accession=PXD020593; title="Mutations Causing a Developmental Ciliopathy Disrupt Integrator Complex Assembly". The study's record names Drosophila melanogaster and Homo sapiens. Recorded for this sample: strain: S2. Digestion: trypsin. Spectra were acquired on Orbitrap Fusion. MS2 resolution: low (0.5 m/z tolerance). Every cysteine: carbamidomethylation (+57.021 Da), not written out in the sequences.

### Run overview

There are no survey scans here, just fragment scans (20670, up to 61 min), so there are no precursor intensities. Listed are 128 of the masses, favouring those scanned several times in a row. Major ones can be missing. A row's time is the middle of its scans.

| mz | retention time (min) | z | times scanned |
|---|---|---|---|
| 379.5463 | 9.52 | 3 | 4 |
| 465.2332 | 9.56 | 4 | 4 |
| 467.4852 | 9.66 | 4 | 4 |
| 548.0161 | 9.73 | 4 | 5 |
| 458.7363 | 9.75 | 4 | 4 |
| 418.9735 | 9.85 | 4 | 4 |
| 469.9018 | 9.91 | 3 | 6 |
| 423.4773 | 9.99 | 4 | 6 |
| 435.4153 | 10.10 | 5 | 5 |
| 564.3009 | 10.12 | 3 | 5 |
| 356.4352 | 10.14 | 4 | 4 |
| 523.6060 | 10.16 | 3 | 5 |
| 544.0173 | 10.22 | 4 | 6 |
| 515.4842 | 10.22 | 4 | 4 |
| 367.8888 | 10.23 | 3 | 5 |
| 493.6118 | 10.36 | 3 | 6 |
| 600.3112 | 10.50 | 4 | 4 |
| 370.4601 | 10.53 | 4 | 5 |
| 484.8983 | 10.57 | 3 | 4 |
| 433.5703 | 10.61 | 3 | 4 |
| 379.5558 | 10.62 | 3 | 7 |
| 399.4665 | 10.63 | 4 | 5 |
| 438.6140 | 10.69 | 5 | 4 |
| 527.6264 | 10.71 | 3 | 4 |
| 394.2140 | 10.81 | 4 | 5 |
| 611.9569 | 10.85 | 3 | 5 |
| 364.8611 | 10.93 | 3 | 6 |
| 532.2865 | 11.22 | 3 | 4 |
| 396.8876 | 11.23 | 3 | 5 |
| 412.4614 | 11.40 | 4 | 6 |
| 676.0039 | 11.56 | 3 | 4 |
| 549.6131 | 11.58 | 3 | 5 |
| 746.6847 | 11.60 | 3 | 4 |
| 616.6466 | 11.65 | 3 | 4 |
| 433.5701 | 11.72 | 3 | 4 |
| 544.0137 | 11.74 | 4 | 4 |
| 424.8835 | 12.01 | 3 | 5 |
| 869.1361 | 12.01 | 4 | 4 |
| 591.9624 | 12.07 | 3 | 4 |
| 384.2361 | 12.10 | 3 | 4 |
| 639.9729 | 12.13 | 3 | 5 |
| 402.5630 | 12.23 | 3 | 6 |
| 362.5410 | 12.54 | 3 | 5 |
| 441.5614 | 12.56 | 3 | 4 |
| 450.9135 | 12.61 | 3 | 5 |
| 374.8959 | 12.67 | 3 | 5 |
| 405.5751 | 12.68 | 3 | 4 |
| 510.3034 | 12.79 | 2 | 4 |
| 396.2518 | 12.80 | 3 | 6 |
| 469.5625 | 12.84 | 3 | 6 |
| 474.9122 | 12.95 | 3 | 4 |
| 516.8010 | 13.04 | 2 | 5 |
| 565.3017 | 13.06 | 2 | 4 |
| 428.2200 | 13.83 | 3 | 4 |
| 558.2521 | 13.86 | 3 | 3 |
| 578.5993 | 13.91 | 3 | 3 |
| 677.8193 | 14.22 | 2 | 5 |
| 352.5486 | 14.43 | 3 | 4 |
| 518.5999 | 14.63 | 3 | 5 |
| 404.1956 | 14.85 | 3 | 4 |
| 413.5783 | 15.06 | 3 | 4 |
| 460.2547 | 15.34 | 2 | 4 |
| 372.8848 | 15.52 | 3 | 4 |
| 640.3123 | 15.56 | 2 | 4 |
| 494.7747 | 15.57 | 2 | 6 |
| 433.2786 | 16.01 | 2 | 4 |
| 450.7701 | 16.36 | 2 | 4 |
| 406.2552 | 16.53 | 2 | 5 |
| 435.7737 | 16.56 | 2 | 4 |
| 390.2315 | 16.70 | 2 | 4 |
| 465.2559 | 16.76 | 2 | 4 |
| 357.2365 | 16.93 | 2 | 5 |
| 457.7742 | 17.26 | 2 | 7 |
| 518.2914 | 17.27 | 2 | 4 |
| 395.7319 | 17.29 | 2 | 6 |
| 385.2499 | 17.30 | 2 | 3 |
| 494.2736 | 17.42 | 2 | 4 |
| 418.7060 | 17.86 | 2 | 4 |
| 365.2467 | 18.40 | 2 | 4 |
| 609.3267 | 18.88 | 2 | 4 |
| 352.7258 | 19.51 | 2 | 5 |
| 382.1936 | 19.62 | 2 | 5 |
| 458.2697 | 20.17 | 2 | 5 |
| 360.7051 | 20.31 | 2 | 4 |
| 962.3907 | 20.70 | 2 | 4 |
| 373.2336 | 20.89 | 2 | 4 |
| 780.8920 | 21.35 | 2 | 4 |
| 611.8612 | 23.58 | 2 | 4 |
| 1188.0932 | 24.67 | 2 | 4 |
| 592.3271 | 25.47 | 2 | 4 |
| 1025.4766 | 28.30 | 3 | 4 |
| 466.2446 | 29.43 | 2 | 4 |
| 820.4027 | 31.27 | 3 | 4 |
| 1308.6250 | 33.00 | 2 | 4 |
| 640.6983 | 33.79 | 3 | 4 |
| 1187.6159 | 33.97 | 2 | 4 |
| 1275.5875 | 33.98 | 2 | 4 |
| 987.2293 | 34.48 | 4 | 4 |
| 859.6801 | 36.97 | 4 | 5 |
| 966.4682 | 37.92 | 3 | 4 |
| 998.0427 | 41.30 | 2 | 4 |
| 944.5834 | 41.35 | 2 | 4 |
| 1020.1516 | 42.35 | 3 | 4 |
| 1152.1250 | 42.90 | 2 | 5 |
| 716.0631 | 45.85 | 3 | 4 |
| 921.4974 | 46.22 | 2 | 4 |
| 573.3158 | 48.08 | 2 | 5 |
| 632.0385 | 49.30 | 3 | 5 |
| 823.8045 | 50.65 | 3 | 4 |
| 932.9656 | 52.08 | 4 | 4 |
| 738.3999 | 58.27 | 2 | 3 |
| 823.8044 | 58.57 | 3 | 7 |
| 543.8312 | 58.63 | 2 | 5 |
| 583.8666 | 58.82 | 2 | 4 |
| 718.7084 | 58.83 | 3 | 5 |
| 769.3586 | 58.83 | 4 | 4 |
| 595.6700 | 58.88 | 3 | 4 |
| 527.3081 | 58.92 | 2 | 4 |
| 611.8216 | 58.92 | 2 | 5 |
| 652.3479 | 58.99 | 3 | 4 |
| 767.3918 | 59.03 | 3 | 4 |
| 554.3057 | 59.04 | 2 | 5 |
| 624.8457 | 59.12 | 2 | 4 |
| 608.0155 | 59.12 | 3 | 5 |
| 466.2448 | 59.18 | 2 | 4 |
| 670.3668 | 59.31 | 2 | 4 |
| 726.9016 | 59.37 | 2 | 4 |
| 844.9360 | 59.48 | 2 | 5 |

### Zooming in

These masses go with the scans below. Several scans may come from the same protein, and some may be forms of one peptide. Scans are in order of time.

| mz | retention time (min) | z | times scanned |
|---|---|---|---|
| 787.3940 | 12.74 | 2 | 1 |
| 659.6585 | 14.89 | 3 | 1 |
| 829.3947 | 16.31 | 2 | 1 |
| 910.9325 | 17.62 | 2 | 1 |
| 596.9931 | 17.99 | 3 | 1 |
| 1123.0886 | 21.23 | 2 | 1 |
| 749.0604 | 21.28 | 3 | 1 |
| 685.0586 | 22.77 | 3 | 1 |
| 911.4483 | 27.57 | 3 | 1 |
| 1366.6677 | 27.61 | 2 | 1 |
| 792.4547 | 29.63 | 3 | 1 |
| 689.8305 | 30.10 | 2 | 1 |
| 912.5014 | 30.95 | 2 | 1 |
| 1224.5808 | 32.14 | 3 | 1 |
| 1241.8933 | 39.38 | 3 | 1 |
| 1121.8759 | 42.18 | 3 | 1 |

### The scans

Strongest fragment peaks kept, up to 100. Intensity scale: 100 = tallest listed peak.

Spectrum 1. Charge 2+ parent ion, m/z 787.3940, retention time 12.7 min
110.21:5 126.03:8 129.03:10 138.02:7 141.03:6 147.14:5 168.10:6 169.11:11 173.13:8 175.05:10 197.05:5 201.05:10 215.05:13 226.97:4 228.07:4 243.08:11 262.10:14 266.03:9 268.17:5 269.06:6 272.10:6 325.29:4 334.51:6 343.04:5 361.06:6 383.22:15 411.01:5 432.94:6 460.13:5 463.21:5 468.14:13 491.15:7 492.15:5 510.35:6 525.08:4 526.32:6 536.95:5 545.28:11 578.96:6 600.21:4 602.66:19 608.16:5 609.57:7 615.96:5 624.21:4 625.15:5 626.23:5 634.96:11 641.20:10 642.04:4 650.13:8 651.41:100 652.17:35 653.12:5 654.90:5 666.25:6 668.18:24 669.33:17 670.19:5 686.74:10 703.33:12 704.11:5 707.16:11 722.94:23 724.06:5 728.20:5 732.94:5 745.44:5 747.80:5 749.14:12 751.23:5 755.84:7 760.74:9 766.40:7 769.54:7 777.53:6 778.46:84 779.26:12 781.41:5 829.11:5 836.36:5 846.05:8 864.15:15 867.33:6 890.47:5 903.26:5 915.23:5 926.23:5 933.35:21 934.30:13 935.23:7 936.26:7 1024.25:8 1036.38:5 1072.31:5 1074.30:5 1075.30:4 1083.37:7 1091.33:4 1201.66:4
Interpretation: ELIERPESETNTR
Estimated confidence: 99%
From: Host cell factor (Hcf, Q9V4C8)
Peaks accounted for: 778.46 (prec-H2O^2); 722.94 (y12^2); 933.35 (y8); 934.30 (y8 iso1); 468.14 (b4-NH3); 215.05 (a2); 243.08 (b2); 545.28 (y9^2); 707.16 (y6); 175.05 (y1); 641.20 (b5); 1083.37 (b9); 491.15 (y4); 867.33 (b7); 836.36 (y7); 642.04 (b5 iso1); 624.21 (b5-NH3)

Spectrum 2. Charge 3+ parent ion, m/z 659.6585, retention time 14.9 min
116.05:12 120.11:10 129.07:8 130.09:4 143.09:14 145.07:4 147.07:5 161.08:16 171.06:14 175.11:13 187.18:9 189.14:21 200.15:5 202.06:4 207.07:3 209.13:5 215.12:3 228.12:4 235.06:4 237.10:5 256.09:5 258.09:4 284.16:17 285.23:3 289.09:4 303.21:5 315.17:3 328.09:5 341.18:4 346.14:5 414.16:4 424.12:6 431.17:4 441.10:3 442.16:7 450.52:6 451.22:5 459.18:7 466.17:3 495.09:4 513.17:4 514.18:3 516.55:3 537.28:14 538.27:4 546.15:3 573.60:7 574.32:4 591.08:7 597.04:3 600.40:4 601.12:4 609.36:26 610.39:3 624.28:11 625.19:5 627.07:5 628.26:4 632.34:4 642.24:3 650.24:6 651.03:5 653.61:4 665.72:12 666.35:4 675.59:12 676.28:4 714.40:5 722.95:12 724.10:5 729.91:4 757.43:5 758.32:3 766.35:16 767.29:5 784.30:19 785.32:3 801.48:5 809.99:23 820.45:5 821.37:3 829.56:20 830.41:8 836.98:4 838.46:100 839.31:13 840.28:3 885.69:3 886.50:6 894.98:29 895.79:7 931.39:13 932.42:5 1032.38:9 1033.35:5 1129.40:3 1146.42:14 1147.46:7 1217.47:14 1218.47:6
Interpretation: STIGSSNIANTFCSPHKR
Estimated confidence: 99%
From: Host cell factor (Hcf, Q9V4C8)
Peaks accounted for: 838.46 (y15^2); 894.98 (y16^2); 609.36 (y10^2); 809.99 (y14^2); 189.14 (b2); 829.56 (y15-H2O^2 or b16-NH3^2); 784.30 (y6); 284.16 (b3-H2O); 766.35 (y13^2 or y6-H2O); 161.08 (a2); 1217.47 (y10); 537.28 (y4); 1146.42 (y9); 175.11 (y1); 931.39 (y7); 722.95 (y12^2); 665.72 (y11^2); 624.28 (y5); 120.11 (Imm-F); 1032.38 (y8); 1147.46 (y9 iso1); 1218.47 (y10 iso1); 932.42 (y7 iso1); 303.21 (y2); 1033.35 (y8 iso1); 625.19 (y5 iso1); 538.27 (y4 iso1); 785.32 (y6 iso1)

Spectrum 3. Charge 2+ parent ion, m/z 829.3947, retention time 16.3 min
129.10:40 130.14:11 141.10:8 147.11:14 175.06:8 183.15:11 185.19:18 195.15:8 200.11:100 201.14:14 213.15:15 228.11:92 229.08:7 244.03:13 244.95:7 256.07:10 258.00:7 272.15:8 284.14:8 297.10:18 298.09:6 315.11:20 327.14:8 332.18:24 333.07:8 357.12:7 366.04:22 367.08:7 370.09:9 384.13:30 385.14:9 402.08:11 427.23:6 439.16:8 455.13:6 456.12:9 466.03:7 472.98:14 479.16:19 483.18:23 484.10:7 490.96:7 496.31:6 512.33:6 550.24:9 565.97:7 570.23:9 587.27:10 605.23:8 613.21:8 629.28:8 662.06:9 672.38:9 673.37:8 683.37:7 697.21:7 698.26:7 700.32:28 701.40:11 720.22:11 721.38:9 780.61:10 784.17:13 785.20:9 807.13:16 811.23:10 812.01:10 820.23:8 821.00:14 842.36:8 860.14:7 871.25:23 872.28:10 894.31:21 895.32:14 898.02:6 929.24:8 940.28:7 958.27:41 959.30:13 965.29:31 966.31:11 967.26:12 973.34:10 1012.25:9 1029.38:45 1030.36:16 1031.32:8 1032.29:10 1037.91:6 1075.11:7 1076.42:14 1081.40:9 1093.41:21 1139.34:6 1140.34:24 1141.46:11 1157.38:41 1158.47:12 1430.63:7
Interpretation: NISSVQASSSM(ox)AFGQK
Estimated confidence: 99%
From: Host cell factor (Hcf, Q9V4C8)
Peaks accounted for: 200.11 (a2); 228.11 (b2); 1029.38 (y10); 958.27 (y9); 1157.38 (y11); 129.10 (y1-H2O); 384.13 (b4-H2O); 700.32 (b7); 332.18 (y3); 871.25 (y8); 483.18 (b5-H2O); 315.11 (b3); 479.16 (y4); 297.10 (b3-H2O); 1030.36 (y10 iso1); 147.11 (y1); 959.30 (y9 iso1); 784.17 (y7); 1158.47 (y11 iso1); 701.40 (b7 iso1); 402.08 (b4); 872.28 (y8 iso1); 550.24 (y5); 672.38 (y13^2 or a7); 629.28 (b6); 820.23 (prec-H2O^2); 683.37 (b7-NH3); 940.28 (y9-H2O); 258.00 (y2-NH3); 1430.63 (y14); 697.21 (y6); 427.23 (y8-H2O^2)

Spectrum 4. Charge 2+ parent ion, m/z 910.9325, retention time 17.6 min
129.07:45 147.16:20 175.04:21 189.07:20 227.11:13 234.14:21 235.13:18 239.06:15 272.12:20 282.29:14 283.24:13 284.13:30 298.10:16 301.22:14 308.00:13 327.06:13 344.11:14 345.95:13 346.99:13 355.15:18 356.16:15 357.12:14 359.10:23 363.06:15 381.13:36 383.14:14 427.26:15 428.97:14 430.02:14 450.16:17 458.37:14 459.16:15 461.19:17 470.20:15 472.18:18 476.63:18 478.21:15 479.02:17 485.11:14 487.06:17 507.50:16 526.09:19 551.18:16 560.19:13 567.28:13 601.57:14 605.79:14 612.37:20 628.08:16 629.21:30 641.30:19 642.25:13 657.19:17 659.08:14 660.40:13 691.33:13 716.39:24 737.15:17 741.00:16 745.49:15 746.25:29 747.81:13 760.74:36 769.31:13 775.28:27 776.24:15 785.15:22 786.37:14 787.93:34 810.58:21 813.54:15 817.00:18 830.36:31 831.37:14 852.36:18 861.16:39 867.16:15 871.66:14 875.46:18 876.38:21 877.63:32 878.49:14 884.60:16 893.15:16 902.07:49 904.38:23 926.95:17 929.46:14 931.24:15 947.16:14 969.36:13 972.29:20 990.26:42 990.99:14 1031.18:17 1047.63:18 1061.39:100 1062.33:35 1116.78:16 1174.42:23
Relative to scan 2, the neutral mass is about 156.10 Da lighter. The peaks in common include that scan's b2. Moved by the same mass: that scan's y2 to 147.16 (y1 here), y4 to 381.13 (y3 here), y6 to 628.08 (y5 here), y7 to 775.28 (y6 here), y8 to 876.38 (y7 here).
Interpretation: STIGSSNIANTFCSPHK
Estimated confidence: 99%
From: Host cell factor (Hcf, Q9V4C8)
Peaks accounted for: 1061.39 (y9); 902.07 (prec-H2O^2); 129.07 (y1-H2O); 990.26 (y8); 381.13 (y3); 760.74 (y14^2); 1062.33 (y9 iso1); 629.21 (b7-H2O); 284.13 (y2 or b3-H2O); 775.28 (y6); 1174.42 (y10); 359.10 (b4); 876.38 (y7); 147.16 (y1); 189.07 (b2); 817.00 (y15^2); 450.16 (y4-H2O); 628.08 (y5); 776.24 (y6 iso1)

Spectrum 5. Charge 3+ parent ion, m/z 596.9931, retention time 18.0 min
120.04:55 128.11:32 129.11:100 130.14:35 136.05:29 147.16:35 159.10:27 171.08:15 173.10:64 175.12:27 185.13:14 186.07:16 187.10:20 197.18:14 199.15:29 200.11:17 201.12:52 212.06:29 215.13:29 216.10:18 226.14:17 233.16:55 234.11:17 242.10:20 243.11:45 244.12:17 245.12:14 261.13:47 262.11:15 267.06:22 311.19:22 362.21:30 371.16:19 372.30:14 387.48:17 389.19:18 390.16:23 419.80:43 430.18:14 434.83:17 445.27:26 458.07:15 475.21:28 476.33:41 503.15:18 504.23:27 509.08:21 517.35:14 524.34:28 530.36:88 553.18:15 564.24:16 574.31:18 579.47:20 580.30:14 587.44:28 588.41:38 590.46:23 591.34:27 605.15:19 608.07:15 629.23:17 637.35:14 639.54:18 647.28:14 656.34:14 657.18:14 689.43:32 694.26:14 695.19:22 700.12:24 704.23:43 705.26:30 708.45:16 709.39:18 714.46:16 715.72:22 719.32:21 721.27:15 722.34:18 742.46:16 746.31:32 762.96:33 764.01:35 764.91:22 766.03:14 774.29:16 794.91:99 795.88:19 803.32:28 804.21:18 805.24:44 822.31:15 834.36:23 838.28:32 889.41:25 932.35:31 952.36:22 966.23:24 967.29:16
Interpretation: VTPNVM(ox)GGKPAFVITNK
Estimated confidence: 99%
From: Host cell factor (Hcf, Q9V4C8)
Peaks accounted for: 129.11 (y1-H2O); 794.91 (y15^2); 530.36 (y15^3); 173.10 (a2); 120.04 (Imm-F); 201.12 (b2); 261.13 (y2); 243.11 (y2-H2O); 147.16 (y1); 746.31 (y14^2); 689.43 (y13^2); 362.21 (y3); 475.21 (y4); 445.27 (y8^2); 889.41 (y8); 574.31 (y5); 714.46 (b14^2); 721.27 (y6)

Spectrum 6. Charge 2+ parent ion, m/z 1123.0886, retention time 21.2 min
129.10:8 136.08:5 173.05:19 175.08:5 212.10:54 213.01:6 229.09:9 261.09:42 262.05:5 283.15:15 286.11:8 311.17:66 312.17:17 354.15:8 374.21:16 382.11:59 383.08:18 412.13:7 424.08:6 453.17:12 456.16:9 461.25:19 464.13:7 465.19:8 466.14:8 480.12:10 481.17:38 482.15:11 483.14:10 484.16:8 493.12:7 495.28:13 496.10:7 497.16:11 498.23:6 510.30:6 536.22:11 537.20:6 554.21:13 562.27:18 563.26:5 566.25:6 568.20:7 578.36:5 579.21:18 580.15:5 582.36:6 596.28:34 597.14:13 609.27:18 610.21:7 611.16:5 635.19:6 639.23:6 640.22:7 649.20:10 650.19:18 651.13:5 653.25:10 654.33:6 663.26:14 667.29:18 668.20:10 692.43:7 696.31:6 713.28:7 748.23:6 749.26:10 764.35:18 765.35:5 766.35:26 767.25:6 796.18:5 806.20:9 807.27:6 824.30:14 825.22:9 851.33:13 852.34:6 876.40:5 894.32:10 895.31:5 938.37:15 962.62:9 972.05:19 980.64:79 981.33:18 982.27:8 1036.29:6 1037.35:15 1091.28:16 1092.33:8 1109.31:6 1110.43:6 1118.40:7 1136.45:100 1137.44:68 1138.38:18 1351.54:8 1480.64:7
Interpretation: TALPNVAVQSQPTSSTTTSIGGK
Estimated confidence: 99%
From: Host cell factor (Hcf, Q9V4C8)
Peaks accounted for: 1136.45 (y12); 980.64 (y20^2); 1137.44 (y12 iso1); 261.09 (y3); 596.28 (b6); 766.35 (b8); 461.25 (y5); 173.05 (b2); 562.27 (y6); 579.21 (b6-NH3); 981.33 (b10); 667.29 (b7); 764.35 (y8); 374.21 (y4); 938.37 (y10); 663.26 (y7); 851.33 (y9); 597.14 (b6 iso1); 497.16 (b5); 749.26 (b8-NH3); 894.32 (b9); 480.12 (b5-NH3); 129.10 (y1-H2O); 286.11 (b3); 982.27 (b10 iso1); 1351.54 (y14); 568.20 (a6); 852.34 (y9 iso1); 639.23 (a7); 767.25 (b8 iso1); 748.23 (b8-H2O); 765.35 (y8 iso1); 580.15 (b6-NH3 iso1); 563.26 (y6 iso1); 876.40 (b9-H2O); 895.31 (b9 iso1); 578.36 (b6-H2O)

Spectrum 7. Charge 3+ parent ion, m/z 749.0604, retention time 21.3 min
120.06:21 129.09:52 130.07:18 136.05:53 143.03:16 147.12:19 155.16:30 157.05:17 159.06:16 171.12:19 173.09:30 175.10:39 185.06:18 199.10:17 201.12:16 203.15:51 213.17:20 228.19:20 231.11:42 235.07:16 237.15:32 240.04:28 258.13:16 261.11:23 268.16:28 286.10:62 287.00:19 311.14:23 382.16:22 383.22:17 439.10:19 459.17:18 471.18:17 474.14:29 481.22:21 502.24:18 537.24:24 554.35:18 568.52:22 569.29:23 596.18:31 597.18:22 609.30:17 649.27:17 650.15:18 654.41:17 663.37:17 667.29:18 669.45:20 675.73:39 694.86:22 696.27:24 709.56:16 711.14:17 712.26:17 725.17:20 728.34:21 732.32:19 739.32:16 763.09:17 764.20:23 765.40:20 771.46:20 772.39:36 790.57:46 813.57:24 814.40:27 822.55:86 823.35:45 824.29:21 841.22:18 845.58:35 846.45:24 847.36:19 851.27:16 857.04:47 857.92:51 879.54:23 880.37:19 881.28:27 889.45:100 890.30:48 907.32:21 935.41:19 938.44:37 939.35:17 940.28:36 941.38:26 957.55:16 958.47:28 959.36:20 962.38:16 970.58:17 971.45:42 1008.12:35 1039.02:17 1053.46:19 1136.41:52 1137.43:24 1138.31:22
The same neutral mass as scan 6, at another charge and at about the same time. Recurring here: that scan's b6, b7, y3, y7, y8, y9, y10 and y12.
Interpretation: TALPNVAVQSQPTSSTTTSIGGK
Estimated confidence: 99%
From: Host cell factor (Hcf, Q9V4C8)
Peaks accounted for: 286.10 (b3); 129.09 (y1-H2O); 1136.41 (y12); 231.11 (y5^2); 938.44 (y10); 596.18 (b6); 173.09 (b2); 268.16 (b3-H2O); 1137.43 (y12 iso1); 764.20 (y8); 261.11 (y3); 147.12 (y1); 667.29 (b7); 663.37 (y7); 939.35 (y10 iso1); 649.27 (b7-H2O); 654.41 (b13^2); 258.13 (a3); 851.27 (y9)

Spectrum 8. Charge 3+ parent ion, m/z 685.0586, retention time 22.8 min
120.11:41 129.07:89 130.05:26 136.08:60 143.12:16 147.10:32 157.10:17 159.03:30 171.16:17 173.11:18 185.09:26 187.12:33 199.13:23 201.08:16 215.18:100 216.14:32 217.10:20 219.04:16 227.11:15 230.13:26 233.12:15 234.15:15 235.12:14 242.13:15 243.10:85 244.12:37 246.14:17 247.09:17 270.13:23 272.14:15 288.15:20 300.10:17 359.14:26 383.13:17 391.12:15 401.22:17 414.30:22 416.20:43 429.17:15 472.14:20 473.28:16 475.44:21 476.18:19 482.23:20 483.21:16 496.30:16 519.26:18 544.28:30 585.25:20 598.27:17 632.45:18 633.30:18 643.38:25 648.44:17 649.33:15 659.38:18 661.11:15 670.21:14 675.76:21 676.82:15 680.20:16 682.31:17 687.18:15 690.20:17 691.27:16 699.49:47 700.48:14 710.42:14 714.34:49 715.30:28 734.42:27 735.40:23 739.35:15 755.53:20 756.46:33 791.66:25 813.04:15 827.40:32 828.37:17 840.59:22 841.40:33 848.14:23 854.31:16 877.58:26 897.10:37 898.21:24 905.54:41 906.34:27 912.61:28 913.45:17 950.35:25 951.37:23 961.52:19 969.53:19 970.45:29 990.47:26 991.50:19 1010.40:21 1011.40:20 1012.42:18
Interpretation: TKEIIEYSVYLAVKPTAK
Estimated confidence: 99%
From: Host cell factor (Hcf, Q9V4C8)
Peaks accounted for: 129.07 (y1-H2O); 136.08 (Imm-Y); 714.34 (b6 or y7); 416.20 (y4); 147.10 (y1); 827.40 (y8); 544.28 (y5); 912.61 (y16^2); 990.47 (y9); 359.14 (b3); 230.13 (b2); 643.38 (y6); 791.66 (y14^2); 848.14 (y15^2); 585.25 (b5); 472.14 (b4); 755.53 (b13^2); 991.50 (y9 iso1); 828.37 (y8 iso1); 201.08 (y2-NH3); 670.21 (b11^2 or y12^2)

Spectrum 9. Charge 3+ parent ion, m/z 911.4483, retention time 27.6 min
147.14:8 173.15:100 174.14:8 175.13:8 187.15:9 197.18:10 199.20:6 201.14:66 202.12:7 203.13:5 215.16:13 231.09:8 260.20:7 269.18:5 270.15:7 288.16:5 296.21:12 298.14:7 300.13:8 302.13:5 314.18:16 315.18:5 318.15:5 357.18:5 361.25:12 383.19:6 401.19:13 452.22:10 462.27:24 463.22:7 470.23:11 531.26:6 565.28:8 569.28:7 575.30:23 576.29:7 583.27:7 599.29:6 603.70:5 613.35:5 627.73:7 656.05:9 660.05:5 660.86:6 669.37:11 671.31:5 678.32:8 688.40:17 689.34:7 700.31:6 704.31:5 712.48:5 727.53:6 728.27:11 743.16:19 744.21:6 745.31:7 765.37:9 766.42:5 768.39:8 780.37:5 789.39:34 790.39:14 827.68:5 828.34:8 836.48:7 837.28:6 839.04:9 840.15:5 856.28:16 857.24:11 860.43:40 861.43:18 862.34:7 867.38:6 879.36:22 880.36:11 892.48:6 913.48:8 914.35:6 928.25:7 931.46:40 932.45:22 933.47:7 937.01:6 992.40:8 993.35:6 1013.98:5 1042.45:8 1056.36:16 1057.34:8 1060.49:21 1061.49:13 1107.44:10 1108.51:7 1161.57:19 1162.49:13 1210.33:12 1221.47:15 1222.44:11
Interpretation: SILSDDCHQPTTSETEAATILTTIK
Estimated confidence: 99%
From: Host cell factor (Hcf, Q9V4C8)
Peaks accounted for: 173.15 (a2); 201.14 (b2); 931.46 (y9); 860.43 (y8); 789.39 (y7); 462.27 (y4); 575.30 (y5); 932.45 (y9 iso1); 1060.49 (y10); 1161.57 (y11); 861.43 (y8 iso1); 688.40 (y6); 1056.36 (b9); 314.18 (b3); 1162.49 (y11 iso1); 1061.49 (y10 iso1); 401.19 (b4); 296.21 (b3-H2O); 361.25 (y3); 1210.33 (y22^2); 669.37 (b12-H2O^2); 839.04 (y16^2); 147.14 (y1); 678.32 (b12^2); 1057.34 (b9 iso1); 913.48 (y9-H2O); 576.29 (y5 iso1); 627.73 (b11^2); 463.22 (y4 iso1); 260.20 (y2); 928.25 (b8); 383.19 (b4-H2O); 937.01 (b17^2); 288.16 (y5^2)

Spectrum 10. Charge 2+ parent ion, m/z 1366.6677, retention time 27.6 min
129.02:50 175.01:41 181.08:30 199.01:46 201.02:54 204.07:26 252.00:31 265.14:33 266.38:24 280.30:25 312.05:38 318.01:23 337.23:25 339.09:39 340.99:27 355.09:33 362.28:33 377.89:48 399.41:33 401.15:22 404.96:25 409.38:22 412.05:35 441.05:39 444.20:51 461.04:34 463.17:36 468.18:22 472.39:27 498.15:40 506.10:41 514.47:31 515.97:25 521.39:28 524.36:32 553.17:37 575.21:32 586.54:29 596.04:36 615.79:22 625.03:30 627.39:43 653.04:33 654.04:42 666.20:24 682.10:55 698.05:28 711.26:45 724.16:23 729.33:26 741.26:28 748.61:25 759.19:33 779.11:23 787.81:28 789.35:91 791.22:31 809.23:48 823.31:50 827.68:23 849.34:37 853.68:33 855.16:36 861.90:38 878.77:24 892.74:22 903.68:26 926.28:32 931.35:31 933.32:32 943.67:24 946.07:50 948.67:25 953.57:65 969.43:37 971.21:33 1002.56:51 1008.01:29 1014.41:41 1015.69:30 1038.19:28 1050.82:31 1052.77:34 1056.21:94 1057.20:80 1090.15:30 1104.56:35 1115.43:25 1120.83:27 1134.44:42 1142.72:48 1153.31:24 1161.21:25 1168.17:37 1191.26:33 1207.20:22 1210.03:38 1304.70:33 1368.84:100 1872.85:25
The same neutral mass as scan 9, in a different charge state and at about the same time. Shared peaks include that scan's b2, b4, b9, y5, y7, y9 and y22^2.
Interpretation: SILSDDCHQPTTSETEAATILTTIK
Estimated confidence: 99%
From: Host cell factor (Hcf, Q9V4C8)
Peaks accounted for: 1056.21 (b9); 789.35 (y7); 1057.20 (b9 iso1); 201.02 (b2); 129.02 (y1-H2O); 498.15 (b5-H2O); 1210.03 (y22^2); 575.21 (y5); 791.22 (b7); 931.35 (y9); 1038.19 (b9-H2O); 1872.85 (b17); 515.97 (b5); 1153.31 (b10); 401.15 (b4)

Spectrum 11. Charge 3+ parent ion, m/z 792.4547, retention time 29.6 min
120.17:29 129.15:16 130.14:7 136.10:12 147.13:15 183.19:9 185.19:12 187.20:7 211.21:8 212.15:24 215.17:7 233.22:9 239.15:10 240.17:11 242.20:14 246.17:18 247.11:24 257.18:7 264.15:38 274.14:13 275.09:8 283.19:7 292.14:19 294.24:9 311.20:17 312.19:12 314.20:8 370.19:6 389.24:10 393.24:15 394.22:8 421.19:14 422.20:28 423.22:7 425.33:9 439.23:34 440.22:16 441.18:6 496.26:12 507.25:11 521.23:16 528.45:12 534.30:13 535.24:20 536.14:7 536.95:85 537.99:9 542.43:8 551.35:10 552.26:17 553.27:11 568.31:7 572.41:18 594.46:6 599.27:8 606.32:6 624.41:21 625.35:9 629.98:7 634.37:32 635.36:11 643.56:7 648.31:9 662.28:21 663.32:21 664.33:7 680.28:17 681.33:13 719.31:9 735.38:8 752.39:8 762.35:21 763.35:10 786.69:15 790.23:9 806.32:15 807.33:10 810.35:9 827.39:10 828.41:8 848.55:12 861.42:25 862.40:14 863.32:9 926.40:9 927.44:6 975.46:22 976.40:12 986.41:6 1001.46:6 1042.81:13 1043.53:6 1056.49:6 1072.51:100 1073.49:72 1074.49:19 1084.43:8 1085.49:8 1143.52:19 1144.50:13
Interpretation: QYFIQKPLTLAPNVQLQFVK
Estimated confidence: 99%
From: Host cell factor (Hcf, Q9V4C8)
Peaks accounted for: 1072.51 (y9); 536.95 (y9^2); 1073.49 (y9 iso1); 264.15 (a2); 439.23 (b3); 634.37 (y5); 120.17 (Imm-F); 861.42 (y7); 975.46 (y8); 762.35 (y6); 662.28 (b5-H2O); 535.24 (b4-NH3); 1143.52 (y10); 292.14 (b2); 246.17 (y2); 572.41 (y10^2); 680.28 (b5); 552.26 (b4); 521.23 (y4); 786.69 (prec-H2O^3); 147.13 (y1); 393.24 (y3); 862.40 (y7 iso1); 1042.81 (y18^2); 1144.50 (y10 iso1); 848.55 (y15^2); 976.40 (y8 iso1); 136.10 (Imm-Y); 635.36 (y5 iso1); 763.35 (y6 iso1); 536.14 (b4-NH3 iso1); 1001.46 (b8-NH3); 1056.49 (b18-H2O^2)

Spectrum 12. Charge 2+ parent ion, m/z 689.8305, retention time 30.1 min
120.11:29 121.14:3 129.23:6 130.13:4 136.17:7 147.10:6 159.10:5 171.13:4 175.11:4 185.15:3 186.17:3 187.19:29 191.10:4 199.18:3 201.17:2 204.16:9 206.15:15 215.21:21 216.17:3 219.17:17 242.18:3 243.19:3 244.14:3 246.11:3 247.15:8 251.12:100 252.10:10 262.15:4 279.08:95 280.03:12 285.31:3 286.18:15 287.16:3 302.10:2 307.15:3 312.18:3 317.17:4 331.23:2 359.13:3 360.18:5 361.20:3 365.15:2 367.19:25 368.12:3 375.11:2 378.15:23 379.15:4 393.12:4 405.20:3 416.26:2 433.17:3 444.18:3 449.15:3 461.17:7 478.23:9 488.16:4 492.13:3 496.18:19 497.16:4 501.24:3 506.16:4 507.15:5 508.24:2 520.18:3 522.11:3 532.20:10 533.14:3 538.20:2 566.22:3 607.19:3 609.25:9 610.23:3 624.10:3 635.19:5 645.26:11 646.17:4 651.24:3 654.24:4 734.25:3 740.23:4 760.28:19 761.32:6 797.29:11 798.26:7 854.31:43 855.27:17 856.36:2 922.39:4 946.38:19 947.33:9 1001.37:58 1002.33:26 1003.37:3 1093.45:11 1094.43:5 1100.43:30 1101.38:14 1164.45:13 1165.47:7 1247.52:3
Interpretation: MFVFGGMIEYGK
Estimated confidence: 99%
From: Host cell factor (Hcf, Q9V4C8)
Peaks accounted for: 251.12 (a2); 279.08 (b2); 1001.37 (y9); 854.31 (y8); 1100.43 (y10); 120.11 (Imm-F); 1002.33 (y9 iso1); 367.19 (y3); 378.15 (b3); 496.18 (y4); 855.27 (y8 iso1); 1101.38 (y10 iso1); 797.29 (y7); 478.23 (y4-H2O); 609.25 (y5); 204.16 (y2); 147.10 (y1); 507.15 (b4-H2O); 360.18 (b3-H2O); 379.15 (b3 iso1); 740.23 (y6); 610.23 (y5 iso1); 368.12 (y3 iso1); 1247.52 (y11)

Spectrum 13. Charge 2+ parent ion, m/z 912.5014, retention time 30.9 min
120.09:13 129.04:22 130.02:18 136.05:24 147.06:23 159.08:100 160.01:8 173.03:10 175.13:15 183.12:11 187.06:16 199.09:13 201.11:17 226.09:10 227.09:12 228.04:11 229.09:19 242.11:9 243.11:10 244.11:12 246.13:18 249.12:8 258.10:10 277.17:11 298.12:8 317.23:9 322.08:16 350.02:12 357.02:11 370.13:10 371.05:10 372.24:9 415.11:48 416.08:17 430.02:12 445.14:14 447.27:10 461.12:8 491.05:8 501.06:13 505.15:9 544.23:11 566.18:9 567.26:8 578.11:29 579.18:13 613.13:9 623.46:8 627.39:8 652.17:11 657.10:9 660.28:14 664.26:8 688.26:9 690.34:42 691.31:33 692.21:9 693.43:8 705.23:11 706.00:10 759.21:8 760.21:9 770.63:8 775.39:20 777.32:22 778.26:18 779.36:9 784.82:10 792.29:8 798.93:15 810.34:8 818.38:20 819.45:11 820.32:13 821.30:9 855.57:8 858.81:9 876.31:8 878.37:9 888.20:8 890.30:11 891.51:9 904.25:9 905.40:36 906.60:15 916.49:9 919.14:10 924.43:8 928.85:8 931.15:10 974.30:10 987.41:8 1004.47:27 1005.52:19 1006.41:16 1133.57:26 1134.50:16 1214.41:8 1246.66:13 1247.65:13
Interpretation: DLWYLEVSKPLYAVK
Estimated confidence: 99%
From: Host cell factor (Hcf, Q9V4C8)
Peaks accounted for: 159.08 (Imm-W); 415.11 (b3); 690.34 (y6); 905.40 (y8); 578.11 (b4); 1004.47 (y9); 1133.57 (y10); 136.05 (Imm-Y); 147.06 (y1); 129.04 (y1-H2O); 818.38 (y7); 229.09 (b2); 1005.52 (y9 iso1); 246.13 (y2); 201.11 (a2); 416.08 (b3 iso1); 906.60 (y8 iso1); 579.18 (b4 iso1); 1246.66 (y11); 820.32 (b6); 1247.65 (y11 iso1); 819.45 (y7 iso1); 317.23 (y3); 792.29 (a6)

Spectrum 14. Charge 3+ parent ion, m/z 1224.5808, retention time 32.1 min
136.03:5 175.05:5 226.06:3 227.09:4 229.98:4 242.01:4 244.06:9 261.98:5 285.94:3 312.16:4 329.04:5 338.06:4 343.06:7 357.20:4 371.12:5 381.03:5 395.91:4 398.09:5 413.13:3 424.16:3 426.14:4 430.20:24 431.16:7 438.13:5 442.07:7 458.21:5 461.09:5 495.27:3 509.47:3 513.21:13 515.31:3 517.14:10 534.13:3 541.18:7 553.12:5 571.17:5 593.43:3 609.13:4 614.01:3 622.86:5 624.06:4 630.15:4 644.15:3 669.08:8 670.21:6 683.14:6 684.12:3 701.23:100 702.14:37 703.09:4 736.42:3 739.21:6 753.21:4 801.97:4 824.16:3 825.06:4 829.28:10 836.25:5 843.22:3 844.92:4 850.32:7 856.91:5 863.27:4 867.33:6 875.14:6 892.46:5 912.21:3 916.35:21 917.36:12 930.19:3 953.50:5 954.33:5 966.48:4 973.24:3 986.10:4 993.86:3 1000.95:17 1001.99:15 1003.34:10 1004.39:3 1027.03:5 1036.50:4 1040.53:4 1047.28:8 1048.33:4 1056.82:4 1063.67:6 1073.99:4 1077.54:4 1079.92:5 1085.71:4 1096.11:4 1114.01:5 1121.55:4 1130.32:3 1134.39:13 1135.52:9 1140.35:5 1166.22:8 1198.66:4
Interpretation: ESLQLSGCQPETNVQPSVNDLLQSMSQPSSPASR
Estimated confidence: 90%
From: Host cell factor (Hcf, Q9V4C8)
Peaks accounted for: 701.23 (y7); 702.14 (y7 iso1); 430.20 (y4); 916.35 (y9); 1000.95 (y19^2); 1134.39 (y11); 917.36 (y9 iso1); 1003.34 (b9); 829.28 (y8); 517.14 (y5); 1135.52 (y11 iso1); 244.06 (y2-H2O); 1047.28 (y10); 431.16 (y4 iso1); 571.17 (b5); 261.98 (y2); 175.05 (y1); 1048.33 (y10 iso1); 413.13 (y4-NH3); 1004.39 (b9 iso1)

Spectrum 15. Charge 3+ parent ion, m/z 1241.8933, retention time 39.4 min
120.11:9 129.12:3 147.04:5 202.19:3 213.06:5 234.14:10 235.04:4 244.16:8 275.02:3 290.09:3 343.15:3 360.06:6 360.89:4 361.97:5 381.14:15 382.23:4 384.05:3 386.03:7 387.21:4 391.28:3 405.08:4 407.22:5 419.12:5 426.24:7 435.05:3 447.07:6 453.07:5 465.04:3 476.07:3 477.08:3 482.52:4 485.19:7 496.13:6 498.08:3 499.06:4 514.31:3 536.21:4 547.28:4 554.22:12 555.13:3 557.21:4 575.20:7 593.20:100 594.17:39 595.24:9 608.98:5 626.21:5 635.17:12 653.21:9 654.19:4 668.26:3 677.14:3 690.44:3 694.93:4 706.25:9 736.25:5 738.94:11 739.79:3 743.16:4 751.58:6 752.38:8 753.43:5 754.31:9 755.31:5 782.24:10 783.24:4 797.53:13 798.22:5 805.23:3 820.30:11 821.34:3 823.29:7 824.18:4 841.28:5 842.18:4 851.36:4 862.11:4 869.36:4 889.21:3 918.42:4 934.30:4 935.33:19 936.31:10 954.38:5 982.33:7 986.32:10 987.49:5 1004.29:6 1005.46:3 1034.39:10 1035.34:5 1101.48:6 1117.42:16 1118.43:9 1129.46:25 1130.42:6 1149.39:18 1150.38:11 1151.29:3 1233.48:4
Interpretation: DLSHTVTSYIDSNCISDSFFDGIDVDNLPDFSK
Estimated confidence: 99%
From: Host cell factor (Hcf, Q9V4C8)
Peaks accounted for: 593.20 (y5); 594.17 (y5 iso1); 935.33 (y8); 1149.39 (y10); 1117.42 (b10); 381.14 (y3); 797.53 (b14^2); 635.17 (b6-H2O); 554.22 (b5); 1150.38 (y10 iso1); 820.30 (y7); 1034.39 (y9); 234.14 (y2); 986.32 (b9-H2O); 936.31 (y8 iso1); 706.25 (y6); 1118.43 (b10 iso1); 754.31 (b7); 653.21 (b6); 120.11 (Imm-F); 823.29 (b8-H2O); 1004.29 (b9); 496.13 (y4); 987.49 (b9-H2O iso1); 1035.34 (y9 iso1); 147.04 (y1); 841.28 (b8); 736.25 (b7-H2O); 755.31 (b7 iso1); 453.07 (b4); 824.18 (b8-H2O iso1); 382.23 (y3 iso1); 654.19 (b6 iso1); 435.05 (b4-H2O); 821.34 (y7 iso1); 1005.46 (b9 iso1); 555.13 (b5 iso1)

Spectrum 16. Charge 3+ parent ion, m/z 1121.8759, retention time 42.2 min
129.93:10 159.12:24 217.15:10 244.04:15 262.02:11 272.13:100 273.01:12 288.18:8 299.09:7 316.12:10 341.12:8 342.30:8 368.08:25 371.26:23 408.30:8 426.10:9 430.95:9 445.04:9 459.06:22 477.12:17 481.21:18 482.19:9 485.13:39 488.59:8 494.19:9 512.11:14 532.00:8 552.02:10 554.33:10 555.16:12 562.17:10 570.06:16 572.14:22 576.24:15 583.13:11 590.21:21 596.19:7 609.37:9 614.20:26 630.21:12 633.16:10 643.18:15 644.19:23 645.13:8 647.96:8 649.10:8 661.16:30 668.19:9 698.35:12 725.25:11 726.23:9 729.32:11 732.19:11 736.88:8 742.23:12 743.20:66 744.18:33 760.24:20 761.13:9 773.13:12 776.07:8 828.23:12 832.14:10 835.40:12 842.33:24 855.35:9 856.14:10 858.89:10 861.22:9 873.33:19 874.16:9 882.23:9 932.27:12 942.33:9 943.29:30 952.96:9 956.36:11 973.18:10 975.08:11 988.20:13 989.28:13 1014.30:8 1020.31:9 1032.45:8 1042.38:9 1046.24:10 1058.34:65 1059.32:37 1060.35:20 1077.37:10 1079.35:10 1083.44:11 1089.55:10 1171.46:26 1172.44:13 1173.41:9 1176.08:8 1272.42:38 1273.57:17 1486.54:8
Interpretation: CTNTLAVLDLETMTWENVTLDTVEENVPR
Estimated confidence: 99%
From: Host cell factor (Hcf, Q9V4C8)
Peaks accounted for: 272.13 (y2); 743.20 (y6); 1058.34 (y9); 485.13 (y4); 1272.42 (y11); 1059.32 (y9 iso1); 744.18 (y6 iso1); 943.29 (y8); 661.16 (b6); 614.20 (y5); 1171.46 (y10); 842.33 (y7); 371.26 (y3); 644.19 (b6-NH3); 459.06 (b4-H2O); 572.14 (b5-H2O); 590.21 (b5); 760.24 (b7); 873.33 (b8); 1273.57 (y11 iso1); 477.12 (b4); 643.18 (b6-H2O); 1172.44 (y10 iso1); 742.23 (b7-H2O); 725.25 (y6-H2O); 1083.44 (b10-H2O); 262.02 (b2); 633.16 (a6); 562.17 (a5); 855.35 (b8-H2O); 761.13 (b7 iso1); 874.16 (b8 iso1); 645.13 (b6-NH3 iso1); 596.19 (y5-H2O)

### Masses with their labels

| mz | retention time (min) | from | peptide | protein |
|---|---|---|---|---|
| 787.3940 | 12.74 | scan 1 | ELIERPESETNTR | Hcf |
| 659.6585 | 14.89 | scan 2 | STIGSSNIANTFCSPHKR | Hcf |
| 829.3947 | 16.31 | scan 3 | NISSVQASSSM(ox)AFGQK | Hcf |
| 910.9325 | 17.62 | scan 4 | STIGSSNIANTFCSPHK | Hcf |
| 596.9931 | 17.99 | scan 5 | VTPNVM(ox)GGKPAFVITNK | Hcf |
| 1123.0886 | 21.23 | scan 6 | TALPNVAVQSQPTSSTTTSIGGK | Hcf |
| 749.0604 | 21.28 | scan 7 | TALPNVAVQSQPTSSTTTSIGGK | Hcf |
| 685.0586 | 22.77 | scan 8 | TKEIIEYSVYLAVKPTAK | Hcf |
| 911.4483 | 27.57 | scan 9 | SILSDDCHQPTTSETEAATILTTIK | Hcf |
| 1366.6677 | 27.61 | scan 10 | SILSDDCHQPTTSETEAATILTTIK | Hcf |
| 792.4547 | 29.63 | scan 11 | QYFIQKPLTLAPNVQLQFVK | Hcf |
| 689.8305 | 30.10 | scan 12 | MFVFGGMIEYGK | Hcf |
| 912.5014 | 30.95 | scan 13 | DLWYLEVSKPLYAVK | Hcf |
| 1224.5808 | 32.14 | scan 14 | ESLQLSGCQPETNVQPSVNDLLQSMSQPSSPASR | Hcf |
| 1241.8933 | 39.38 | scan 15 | DLSHTVTSYIDSNCISDSFFDGIDVDNLPDFSK | Hcf |
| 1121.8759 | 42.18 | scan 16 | CTNTLAVLDLETMTWENVTLDTVEENVPR | Hcf |

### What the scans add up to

- Scans 1, 2, 3, 4, 5, 6, 7, 8, 9, 10, 11, 12, 13, 14, 15 and 16: 14 peptides of Host cell factor (Hcf, Q9V4C8). These scans cover residues 135-146, 333-361, 396-410, 497-530, 666-708, 794-810, 885-900, 1116-1140, 1220-1232, 1271-1303, 1372-1389 and 1476-1493 of its 1500 residues.